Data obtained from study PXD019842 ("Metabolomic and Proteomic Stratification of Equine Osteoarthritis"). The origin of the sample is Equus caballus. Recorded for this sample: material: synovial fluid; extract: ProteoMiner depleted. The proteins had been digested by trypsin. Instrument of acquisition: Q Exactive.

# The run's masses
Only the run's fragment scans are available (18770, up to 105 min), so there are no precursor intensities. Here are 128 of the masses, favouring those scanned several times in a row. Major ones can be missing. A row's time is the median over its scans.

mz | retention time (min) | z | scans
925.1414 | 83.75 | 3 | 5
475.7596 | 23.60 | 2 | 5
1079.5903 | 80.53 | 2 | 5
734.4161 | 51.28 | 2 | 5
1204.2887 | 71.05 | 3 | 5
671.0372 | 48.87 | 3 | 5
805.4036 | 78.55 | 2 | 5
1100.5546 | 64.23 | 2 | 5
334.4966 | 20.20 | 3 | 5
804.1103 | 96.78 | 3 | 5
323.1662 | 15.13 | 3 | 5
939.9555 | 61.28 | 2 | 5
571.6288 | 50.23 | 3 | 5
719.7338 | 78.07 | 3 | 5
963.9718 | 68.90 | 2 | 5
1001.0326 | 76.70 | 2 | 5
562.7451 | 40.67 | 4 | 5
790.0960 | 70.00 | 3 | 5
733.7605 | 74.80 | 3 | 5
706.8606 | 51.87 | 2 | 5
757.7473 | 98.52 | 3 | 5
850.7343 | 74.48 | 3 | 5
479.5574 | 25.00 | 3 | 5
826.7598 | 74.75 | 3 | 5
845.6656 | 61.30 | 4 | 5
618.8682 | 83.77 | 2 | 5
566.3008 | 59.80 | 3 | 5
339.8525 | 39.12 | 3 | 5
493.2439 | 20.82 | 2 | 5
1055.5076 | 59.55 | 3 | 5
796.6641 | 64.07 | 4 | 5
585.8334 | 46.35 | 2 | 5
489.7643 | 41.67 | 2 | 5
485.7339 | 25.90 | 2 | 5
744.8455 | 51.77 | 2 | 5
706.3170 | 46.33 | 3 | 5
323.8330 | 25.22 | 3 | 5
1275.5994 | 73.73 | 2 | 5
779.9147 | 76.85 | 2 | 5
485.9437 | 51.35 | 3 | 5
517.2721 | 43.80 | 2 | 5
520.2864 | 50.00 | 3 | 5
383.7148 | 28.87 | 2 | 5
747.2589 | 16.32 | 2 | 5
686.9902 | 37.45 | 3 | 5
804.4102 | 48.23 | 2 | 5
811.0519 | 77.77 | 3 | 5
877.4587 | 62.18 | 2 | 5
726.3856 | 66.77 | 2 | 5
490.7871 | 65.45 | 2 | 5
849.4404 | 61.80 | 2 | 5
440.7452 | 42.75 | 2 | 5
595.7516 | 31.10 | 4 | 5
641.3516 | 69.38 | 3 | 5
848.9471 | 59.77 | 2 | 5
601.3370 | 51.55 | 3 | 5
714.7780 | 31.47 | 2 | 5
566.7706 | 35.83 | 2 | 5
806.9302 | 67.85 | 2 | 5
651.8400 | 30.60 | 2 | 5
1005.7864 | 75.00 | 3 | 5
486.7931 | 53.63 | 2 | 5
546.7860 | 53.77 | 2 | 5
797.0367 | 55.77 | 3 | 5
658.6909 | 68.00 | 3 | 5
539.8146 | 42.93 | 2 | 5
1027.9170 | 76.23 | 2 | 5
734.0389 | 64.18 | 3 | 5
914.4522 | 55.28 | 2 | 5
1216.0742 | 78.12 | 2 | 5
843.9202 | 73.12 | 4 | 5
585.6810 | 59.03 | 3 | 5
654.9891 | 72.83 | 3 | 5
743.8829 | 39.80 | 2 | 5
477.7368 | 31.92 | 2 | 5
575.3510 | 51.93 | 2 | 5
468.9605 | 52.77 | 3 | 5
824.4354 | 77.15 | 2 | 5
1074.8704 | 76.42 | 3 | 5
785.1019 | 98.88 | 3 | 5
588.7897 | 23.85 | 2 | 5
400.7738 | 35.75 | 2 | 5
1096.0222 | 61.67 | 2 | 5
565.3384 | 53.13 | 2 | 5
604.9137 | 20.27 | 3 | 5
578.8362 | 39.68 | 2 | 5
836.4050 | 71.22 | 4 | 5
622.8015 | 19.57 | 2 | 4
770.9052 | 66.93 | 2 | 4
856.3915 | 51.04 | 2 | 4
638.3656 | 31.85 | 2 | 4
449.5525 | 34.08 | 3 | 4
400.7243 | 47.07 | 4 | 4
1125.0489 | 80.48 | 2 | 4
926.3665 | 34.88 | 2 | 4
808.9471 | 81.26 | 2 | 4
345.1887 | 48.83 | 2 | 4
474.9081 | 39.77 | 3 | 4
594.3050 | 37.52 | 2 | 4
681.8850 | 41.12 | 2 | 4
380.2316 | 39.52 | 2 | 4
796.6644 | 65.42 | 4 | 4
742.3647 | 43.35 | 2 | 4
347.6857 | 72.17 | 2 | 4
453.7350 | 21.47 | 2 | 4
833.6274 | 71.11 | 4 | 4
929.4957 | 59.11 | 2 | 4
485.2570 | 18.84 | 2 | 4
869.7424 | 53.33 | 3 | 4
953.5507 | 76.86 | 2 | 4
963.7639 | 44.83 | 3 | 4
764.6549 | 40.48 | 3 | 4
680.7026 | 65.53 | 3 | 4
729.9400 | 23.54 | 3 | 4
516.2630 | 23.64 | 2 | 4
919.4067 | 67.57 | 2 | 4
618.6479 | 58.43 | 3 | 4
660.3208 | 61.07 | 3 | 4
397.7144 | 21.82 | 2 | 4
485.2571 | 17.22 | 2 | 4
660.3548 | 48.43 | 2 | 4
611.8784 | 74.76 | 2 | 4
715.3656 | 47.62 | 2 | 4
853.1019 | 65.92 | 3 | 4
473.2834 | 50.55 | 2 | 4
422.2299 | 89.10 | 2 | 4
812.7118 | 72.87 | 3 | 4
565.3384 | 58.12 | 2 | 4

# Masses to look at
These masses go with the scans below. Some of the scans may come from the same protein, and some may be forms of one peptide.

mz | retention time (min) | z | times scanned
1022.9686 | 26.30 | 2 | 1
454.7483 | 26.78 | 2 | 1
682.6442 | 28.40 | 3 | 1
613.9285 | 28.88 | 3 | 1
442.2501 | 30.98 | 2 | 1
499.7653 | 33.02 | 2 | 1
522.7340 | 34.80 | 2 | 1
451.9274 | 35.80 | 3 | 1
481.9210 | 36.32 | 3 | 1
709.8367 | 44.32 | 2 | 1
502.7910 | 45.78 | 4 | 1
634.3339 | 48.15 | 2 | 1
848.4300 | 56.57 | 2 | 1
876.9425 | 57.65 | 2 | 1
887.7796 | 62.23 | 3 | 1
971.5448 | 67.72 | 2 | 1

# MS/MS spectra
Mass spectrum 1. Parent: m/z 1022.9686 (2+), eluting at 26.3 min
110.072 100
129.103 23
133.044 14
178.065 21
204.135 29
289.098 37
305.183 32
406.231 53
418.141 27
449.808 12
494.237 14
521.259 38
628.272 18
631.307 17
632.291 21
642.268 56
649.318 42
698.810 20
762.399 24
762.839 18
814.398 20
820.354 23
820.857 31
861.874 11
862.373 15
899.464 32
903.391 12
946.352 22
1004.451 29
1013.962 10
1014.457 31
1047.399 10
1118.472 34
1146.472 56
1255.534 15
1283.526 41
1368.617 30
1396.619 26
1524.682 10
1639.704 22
Best candidate: C[Carbamidomethyl]QEPC[Carbamidomethyl]RDTVHIQDTTGK
Probability correct: 99%
Assignments: 110.072 immonium H, 1146.472 b9, 642.268 b10^2, 406.231 y4, 649.318 y6, 1283.526 b10, 521.259 y5, 289.098 b2, 1118.472 a9, 899.464 y8, 305.183 y3, 1014.457 p-17^2, 820.857 b13^2+i, 1368.617 a11, 204.135 y2, 418.141 b3, 1396.619 b11, 762.399 y7, 129.103 y1-18, 820.354 b13^2, 946.352 b7, 1639.704 b13, 632.291 y6-17, 814.398 y14^2, 698.810 b11^2, 762.839 b12^2, 631.307 y6-18, 1255.534 a10, 862.373 b14-17^2, 494.237 internal HIQD, 133.044 a1, 861.874 b14-18^2, 1524.682 b12, 1013.962 p-18^2, 1047.399 b8

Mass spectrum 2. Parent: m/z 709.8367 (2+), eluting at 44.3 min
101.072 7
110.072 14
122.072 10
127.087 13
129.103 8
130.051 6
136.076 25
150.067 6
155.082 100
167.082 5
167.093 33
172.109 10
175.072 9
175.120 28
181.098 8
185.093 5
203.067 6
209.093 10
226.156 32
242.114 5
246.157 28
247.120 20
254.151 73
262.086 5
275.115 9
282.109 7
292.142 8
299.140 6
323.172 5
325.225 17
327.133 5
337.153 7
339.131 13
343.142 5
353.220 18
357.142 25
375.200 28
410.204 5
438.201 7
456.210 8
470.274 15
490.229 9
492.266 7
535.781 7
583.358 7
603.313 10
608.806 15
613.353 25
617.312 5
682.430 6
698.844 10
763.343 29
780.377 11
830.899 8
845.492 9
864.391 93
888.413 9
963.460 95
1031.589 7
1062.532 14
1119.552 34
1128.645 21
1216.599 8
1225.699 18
Best candidate: DSPGVVTC[Carbamidomethyl]LDEAR
Probability correct: 99%
Assignments: 155.082 internal PG, 963.460 y8, 864.391 y7, 254.151 internal PGV, 1119.552 y10, 763.343 y6, 375.200 y3, 175.120 y1, 246.157 y2, 357.142 b4, 353.220 internal PGVV, 608.806 y11^2, 1062.532 y9, 339.131 b4-18, 127.087 internal PG-28, 603.313 y5, 490.229 y4, 175.072 a2, 1216.599 y11, 456.210 b5, 282.109 b3-18, 438.201 b5-18, 203.067 b2, 185.093 internal SP, 242.114 internal SPG, 262.086 internal TC[Carbamidomethyl], 167.082 internal SP-18

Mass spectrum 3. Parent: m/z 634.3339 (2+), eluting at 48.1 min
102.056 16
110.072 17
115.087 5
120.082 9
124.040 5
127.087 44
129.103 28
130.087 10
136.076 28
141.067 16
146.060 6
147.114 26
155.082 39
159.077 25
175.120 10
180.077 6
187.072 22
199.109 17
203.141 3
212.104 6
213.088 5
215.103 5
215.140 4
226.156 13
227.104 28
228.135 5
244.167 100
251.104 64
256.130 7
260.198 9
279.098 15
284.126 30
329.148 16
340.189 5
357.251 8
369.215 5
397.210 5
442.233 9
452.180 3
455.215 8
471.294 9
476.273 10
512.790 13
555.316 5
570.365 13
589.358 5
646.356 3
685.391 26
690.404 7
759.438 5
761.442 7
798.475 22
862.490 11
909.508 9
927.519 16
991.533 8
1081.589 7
Best candidate: GEGPELDVNLPK
Probability correct: 99%
Assignments: 244.167 y2, 284.126 internal EGP, 129.103 y1-18, 685.391 y6, 147.114 y1, 159.077 a2, 798.475 y7, 187.072 b2, 102.056 immonium E, 329.148 internal DVN, 927.519 y8, 226.156 y2-18, 512.790 y9^2, 570.365 y5, 130.087 y1-17, 442.233 internal LDVN, 471.294 y4, 909.508 y8-18, 455.215 internal PELD, 357.251 y3, 1081.589 y10, 340.189 internal PEL, 397.210 internal GPEL, 452.180 b5-18
Apparently also in the isolation window: DYETATLSEIK [z=2] - 260.198 y2, 279.098 b2, 476.273 y4, 589.358 y5, 690.404 y6, 761.442 y7, 862.490 y8, 991.533 y9

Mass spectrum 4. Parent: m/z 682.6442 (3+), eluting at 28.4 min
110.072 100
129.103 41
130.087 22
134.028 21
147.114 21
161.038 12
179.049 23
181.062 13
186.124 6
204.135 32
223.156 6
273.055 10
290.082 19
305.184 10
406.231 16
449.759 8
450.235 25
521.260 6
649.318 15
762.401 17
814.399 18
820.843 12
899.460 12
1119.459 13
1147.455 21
Against scan 1, the neutral mass is about 0.99 Da heavier. The peaks in common include scan 1's y2, y3, y4, y5, y6, y7, y8 and y14^2. Shifted by that mass, divided by the ion's charge: that scan's b2 to 290.082, b9 to 1147.455, b13^2 to 820.843.
Best candidate: C[Carbamidomethyl]Q[Deamidated]EPC[Carbamidomethyl]RDTVHIQDTTGK
Probability correct: 99%
Assignments: 110.072 immonium H, 129.103 y1-18, 204.135 y2, 450.235 y8^2, 130.087 y1-17, 1147.455 b9, 147.114 y1, 290.082 b2, 814.399 y14^2, 762.401 y7, 406.231 y4, 649.318 y6, 1119.459 a9, 820.843 b13^2, 899.460 y8, 305.184 y3, 273.055 b2-17, 521.260 y5, 186.124 y2-18

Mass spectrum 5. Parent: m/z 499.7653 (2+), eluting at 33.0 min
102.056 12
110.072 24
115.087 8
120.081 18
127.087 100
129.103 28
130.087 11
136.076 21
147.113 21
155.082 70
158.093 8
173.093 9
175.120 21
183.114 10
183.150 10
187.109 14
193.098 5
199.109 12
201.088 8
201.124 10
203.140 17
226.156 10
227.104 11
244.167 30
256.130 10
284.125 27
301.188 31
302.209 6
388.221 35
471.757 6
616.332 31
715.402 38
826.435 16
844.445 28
Best candidate: GPEVDISGPK
Probability correct: 99%
Assignments: 127.087 a2, 155.082 b2, 715.402 y7, 388.221 y4, 616.332 y6, 301.188 y3, 244.167 y2, 129.103 y1-18, 844.445 y8, 284.125 b3, 147.113 y1, 826.435 y8-18, 102.056 immonium E, 199.109 internal PE-28, 227.104 internal PE, 130.087 y1-17, 226.156 y2-18, 201.124 internal IS, 256.130 a3, 183.114 internal IS-18

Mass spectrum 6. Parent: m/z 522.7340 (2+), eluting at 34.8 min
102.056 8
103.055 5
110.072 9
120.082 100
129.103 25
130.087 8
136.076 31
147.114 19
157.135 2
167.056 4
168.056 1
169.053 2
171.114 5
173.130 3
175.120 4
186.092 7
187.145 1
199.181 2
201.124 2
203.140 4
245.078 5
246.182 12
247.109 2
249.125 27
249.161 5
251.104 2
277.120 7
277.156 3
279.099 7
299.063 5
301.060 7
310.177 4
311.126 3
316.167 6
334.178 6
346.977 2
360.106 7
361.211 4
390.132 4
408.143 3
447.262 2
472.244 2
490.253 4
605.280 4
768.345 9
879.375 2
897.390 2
Best candidate: FEYDEDVK
Probability correct: 99%
Assignments: 120.082 immonium F, 136.076 immonium Y, 249.125 a2, 129.103 y1-18, 147.114 y1, 246.182 y2, 768.345 y6, 130.087 y1-17, 102.056 immonium E, 360.106 internal DED, 279.099 internal YD, 277.120 b2, 245.078 internal DE, 490.253 y4, 605.280 y5, 390.132 internal EYD-18, 361.211 y3, 408.143 internal EYD, 897.390 y7, 472.244 y4-18, 879.375 y7-18, 251.104 internal YD-28

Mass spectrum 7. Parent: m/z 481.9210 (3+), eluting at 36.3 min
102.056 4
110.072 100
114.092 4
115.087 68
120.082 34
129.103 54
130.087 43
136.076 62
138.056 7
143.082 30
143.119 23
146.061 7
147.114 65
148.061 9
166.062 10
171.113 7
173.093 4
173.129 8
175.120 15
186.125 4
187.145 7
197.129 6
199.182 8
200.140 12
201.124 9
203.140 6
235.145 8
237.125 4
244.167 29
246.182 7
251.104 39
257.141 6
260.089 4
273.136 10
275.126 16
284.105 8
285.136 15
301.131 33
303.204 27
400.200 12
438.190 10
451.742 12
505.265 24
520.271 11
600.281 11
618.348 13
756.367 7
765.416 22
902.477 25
Best candidate: AAVYHHFISDGVK
Probability correct: 99%
Assignments: 110.072 immonium H, 115.087 a2, 147.114 y1, 136.076 immonium Y, 129.103 y1-18, 130.087 y1-17, 120.082 immonium F, 301.131 internal YH, 143.082 b2, 303.204 y3, 902.477 y8, 505.265 y5, 143.119 internal AV-28, 765.416 y7, 275.126 internal HH, 285.136 internal HF, 618.348 y6, 400.200 internal VYH, 451.742 y8^2, 520.271 y9^2, 273.136 internal YH-28, 438.190 internal YHH, 201.124 internal IS, 173.129 internal IS-28, 171.113 internal AV, 246.182 y2, 257.141 internal HF-28, 260.089 internal SDG

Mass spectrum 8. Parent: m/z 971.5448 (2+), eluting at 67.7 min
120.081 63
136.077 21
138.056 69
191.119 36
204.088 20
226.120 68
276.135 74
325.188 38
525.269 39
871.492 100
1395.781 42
Best candidate: AFGISAPQVSIPDVNVSLK
Probability correct: 60%
Alternatives: other (prob. 40%)
Assignments: 871.492 y8, 276.135 b3, 226.120 internal PQ, 120.081 immonium F, 1395.781 y13, 525.269 internal PDVNV, 325.188 internal PQV, 191.119 a2

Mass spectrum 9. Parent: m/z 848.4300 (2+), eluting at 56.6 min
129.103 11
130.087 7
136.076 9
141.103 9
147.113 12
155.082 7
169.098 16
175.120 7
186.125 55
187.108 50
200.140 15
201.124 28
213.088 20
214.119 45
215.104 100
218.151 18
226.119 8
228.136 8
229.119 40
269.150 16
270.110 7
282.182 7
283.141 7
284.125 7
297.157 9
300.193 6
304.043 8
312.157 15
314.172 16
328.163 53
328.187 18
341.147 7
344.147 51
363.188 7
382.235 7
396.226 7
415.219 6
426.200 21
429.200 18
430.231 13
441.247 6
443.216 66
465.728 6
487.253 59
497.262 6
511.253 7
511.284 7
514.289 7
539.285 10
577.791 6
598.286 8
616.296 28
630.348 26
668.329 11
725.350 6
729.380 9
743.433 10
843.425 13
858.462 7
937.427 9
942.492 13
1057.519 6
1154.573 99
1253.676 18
Best candidate: VDIDVPDVNIEGPDAK
Probability correct: 99%
Assignments: 215.104 b2, 1154.573 y11, 443.216 b4, 487.253 y5, 186.125 internal VN-28, 344.147 internal DID, 187.108 a2, 214.119 internal VN, 229.119 internal DI, 201.124 y2-17, 616.296 y6, 426.200 internal PDVN, 213.088 internal PD, 328.187 b3, 218.151 y2, 312.157 internal DVP, 200.140 y2-18, 430.231 y4, 843.425 y8, 942.492 y9, 147.113 y1, 129.103 y1-18, 668.329 internal PDVNIE, 539.285 internal PDVNI, 729.380 y7, 598.286 y6-18, 228.136 internal NI, 270.110 internal GPD, 130.087 y1-17, 341.147 internal GPDA, 155.082 internal GP, 284.125 internal EGP, 415.219 a4, 577.791 y11^2, 300.193 a3, 1057.519 y10

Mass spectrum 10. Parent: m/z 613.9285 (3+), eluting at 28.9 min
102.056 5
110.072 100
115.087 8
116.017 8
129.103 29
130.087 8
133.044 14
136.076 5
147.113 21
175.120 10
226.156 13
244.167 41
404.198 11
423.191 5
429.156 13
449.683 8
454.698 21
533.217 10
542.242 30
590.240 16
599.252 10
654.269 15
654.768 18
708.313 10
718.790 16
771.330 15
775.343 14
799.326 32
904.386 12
Best candidate: C[Pyro-carbamidomethyl]ERLPC[Carbamidomethyl]HENQEC[Carbamidomethyl]PK
Probability correct: 70%
Alternatives: other (prob. 30%)
Assignments: 110.072 immonium H, 244.167 y2, 799.326 b6, 542.242 b4, 129.103 y1-18, 147.113 y1, 654.768 b10^2+i, 590.240 b9^2, 718.790 b11^2, 654.269 b10^2, 771.330 a6, 133.044 immonium C(cam), 775.343 y6, 226.156 y2-18, 429.156 b3, 904.386 y7, 404.198 y3, 533.217 b8^2, 130.087 y1-17, 116.017 a1, 102.056 immonium E

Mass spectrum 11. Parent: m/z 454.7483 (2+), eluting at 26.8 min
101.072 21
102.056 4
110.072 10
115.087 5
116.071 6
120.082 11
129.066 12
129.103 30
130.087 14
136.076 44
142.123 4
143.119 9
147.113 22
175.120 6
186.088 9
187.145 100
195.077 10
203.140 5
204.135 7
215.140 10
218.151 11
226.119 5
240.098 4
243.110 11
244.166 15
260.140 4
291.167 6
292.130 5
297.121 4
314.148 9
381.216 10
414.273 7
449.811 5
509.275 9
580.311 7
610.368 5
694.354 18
Best candidate: TLNAGAYAK
Probability correct: 99%
Assignments: 187.145 a2, 136.076 immonium Y, 129.103 y1-18, 147.113 y1, 101.072 internal AG-28, 694.354 y7, 130.087 y1-17, 129.066 internal AG, 218.151 y2, 243.110 internal NAG, 215.140 b2, 381.216 y3, 314.148 internal NAGA, 509.275 y5, 186.088 internal NA, 580.311 y6, 292.130 internal GAY

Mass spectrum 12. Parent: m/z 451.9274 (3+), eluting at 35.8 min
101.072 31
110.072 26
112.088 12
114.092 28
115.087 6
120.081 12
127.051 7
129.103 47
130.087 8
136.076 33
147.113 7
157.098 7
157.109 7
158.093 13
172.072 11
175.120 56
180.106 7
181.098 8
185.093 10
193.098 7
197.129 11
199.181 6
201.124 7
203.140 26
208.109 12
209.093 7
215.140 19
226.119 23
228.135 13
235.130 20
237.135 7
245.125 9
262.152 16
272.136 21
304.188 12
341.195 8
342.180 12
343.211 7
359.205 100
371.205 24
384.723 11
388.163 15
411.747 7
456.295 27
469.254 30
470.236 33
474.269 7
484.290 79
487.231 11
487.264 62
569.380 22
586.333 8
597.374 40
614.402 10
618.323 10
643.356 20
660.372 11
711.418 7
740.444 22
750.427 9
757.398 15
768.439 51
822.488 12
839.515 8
Best candidate: RDVLLNGVQPSR
Probability correct: 99%
Assignments: 359.205 y3, 484.290 b4, 487.264 y4, 175.120 y1, 768.439 b7, 129.103 internal GV-28, 597.374 b5, 470.236 y4-17, 101.072 immonium Q, 469.254 y4-18, 456.295 a4, 371.205 b3, 226.119 internal QP, 569.380 a5, 740.444 a7, 272.136 b2, 235.130 y4-18^2, 643.356 y6, 262.152 y2, 757.398 y7, 158.093 y1-17, 228.135 internal LN, 342.180 y3-17, 112.088 immonium R-17, 172.072 internal NG, 384.723 b7^2, 185.093 internal PS, 245.125 y2-17, 750.427 b7-18, 586.333 y5, 341.195 y3-18, 180.106 y3^2, 711.418 b6, 157.098 internal GV, 343.211 a3, 157.109 y1-18

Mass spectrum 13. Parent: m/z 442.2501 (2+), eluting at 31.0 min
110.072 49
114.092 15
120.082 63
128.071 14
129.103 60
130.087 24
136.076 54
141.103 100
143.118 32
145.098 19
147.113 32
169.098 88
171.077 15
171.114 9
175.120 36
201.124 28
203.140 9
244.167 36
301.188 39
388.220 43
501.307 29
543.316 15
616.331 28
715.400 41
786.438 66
Best candidate: PAVDISGPK
Probability correct: 99%
Assignments: 141.103 a2, 169.098 b2, 786.438 y8, 129.103 y1-18, 388.220 y4, 715.400 y7, 301.188 y3, 244.167 y2, 147.113 y1, 143.118 internal AV-28, 501.307 y5, 616.331 y6, 201.124 internal IS, 130.087 y1-17, 171.114 internal AV

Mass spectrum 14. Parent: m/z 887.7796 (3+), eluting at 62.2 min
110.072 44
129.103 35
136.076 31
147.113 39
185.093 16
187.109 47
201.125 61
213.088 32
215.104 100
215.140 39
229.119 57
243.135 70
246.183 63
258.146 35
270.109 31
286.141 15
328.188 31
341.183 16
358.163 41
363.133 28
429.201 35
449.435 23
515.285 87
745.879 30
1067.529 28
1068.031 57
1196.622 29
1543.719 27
Best candidate: VDLEAPSLGVHMESPDLNIEGPDVK
Probability correct: 90%
Assignments: 215.104 b2, 515.285 y5, 243.135 internal LE, 246.183 y2, 201.125 internal SL, 229.119 internal DL, 1068.031 y20^2+i, 187.109 a2, 110.072 immonium H, 358.163 internal DLE, 147.113 y1, 215.140 internal LE-28, 429.201 internal DLEA, 258.146 y5^2, 129.103 y1-18, 213.088 internal PD, 270.109 internal GPD, 328.188 b3, 1196.622 y11, 1067.529 y20^2, 185.093 internal PS

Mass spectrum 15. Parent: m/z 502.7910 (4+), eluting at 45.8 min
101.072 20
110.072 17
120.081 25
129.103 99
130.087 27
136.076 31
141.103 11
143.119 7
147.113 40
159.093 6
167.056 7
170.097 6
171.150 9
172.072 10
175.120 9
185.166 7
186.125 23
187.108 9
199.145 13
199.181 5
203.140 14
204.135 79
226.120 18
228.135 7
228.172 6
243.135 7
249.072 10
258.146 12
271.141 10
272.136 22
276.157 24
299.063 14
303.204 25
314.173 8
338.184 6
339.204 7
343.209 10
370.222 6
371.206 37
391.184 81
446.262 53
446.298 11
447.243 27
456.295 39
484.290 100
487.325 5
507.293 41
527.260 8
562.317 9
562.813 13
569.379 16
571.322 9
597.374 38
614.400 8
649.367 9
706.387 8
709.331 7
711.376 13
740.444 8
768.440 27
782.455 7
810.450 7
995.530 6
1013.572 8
Compared with scan 12, the neutral mass is about 654.37 Da heavier. The peaks in common include scan 12's b2, b3, b4, b5 and b7. Shifted by that mass, divided by the ion's charge: that scan's y3 to 1013.572 (y10 here), y3^2 to 507.293 (y10^2 here).
Best candidate: RDVLLNGVQPSRADALVGK
Probability correct: 99%
Assignments: 484.290 b4, 129.103 y1-18, 204.135 y2, 507.293 y10^2, 147.113 y1, 456.295 a4, 597.374 b5, 371.206 b3, 768.440 b7, 130.087 y1-17, 303.204 y3, 186.125 y2-18, 272.136 b2, 101.072 immonium Q, 226.120 internal QP, 569.379 a5, 562.813 y11-17^2, 343.209 a3, 172.072 internal NG, 271.141 internal NGV, 562.317 y11-18^2, 571.322 y11^2, 649.367 y13^2, 187.108 y2-17, 1013.572 y10, 527.260 internal PSRAD, 740.444 a7, 706.387 y14^2, 228.135 internal LN, 487.325 y5

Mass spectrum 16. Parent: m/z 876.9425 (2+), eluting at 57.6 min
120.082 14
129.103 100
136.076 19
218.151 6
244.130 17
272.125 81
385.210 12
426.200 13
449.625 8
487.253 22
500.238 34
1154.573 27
Best candidate: [Carbamidomethyl]-VDIDVPDVNIEGPDAK
Probability correct: 35%
Alternatives: other (prob. 65%)
Assignments: 129.103 a1, 272.125 b2, 500.238 b4, 1154.573 y11, 487.253 y5, 244.130 a2, 426.200 internal PDVN, 385.210 b3, 218.151 y2

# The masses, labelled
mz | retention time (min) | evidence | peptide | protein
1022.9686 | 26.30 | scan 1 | C[Carbamidomethyl]QEPC[Carbamidomethyl]RDTVHIQDTTGK | FGG
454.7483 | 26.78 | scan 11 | TLNAGAYAK | PPT1
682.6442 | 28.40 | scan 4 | C[Carbamidomethyl]Q[Deamidated]EPC[Carbamidomethyl]RDTVHIQDTTGK | FGG
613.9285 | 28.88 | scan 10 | C[Pyro-carbamidomethyl]ERLPC[Carbamidomethyl]HENQEC[Carbamidomethyl]PK (uncertain) | FBLN1, if the peptide is right
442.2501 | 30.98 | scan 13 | PAVDISGPK | AHNAK
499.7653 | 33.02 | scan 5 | GPEVDISGPK | AHNAK
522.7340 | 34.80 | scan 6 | FEYDEDVK | USP5
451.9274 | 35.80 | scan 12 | RDVLLNGVQPSR | Complement C3 (A0A9L0SDT3)
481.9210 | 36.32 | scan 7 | AAVYHHFISDGVK | a variant or close relative of Complement C3 (A0A9L0SDT3)
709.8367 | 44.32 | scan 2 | DSPGVVTC[Carbamidomethyl]LDEAR | UBA1
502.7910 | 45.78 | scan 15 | RDVLLNGVQPSRADALVGK | Complement C3 (A0A9L0SDT3)
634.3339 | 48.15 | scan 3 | GEGPELDVNLPK | AHNAK
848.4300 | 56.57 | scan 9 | VDIDVPDVNIEGPDAK | AHNAK
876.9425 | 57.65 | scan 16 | [Carbamidomethyl]-VDIDVPDVNIEGPDAK (only a guess) | AHNAK, if the peptide is right
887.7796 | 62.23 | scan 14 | VDLEAPSLGVHMESPDLNIEGPDVK | AHNAK
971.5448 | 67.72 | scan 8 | AFGISAPQVSIPDVNVSLK (uncertain) | AHNAK, if the peptide is right

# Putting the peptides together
- Scans 3, 5, 9, 13 and 14: 5 peptides of AHNAK nucleoprotein (AHNAK, A0A3Q2HJF2). These scans cover residues 776-784, 1013-1024, 3047-3062, 3320-3329 and 4938-4962 of its 5885 residues. Scans 8 and 16 may belong here too.
- Scans 7, 12 and 15: 3 peptides of Complement C3 (C3, A0A9L0SDT3) or of its close relatives.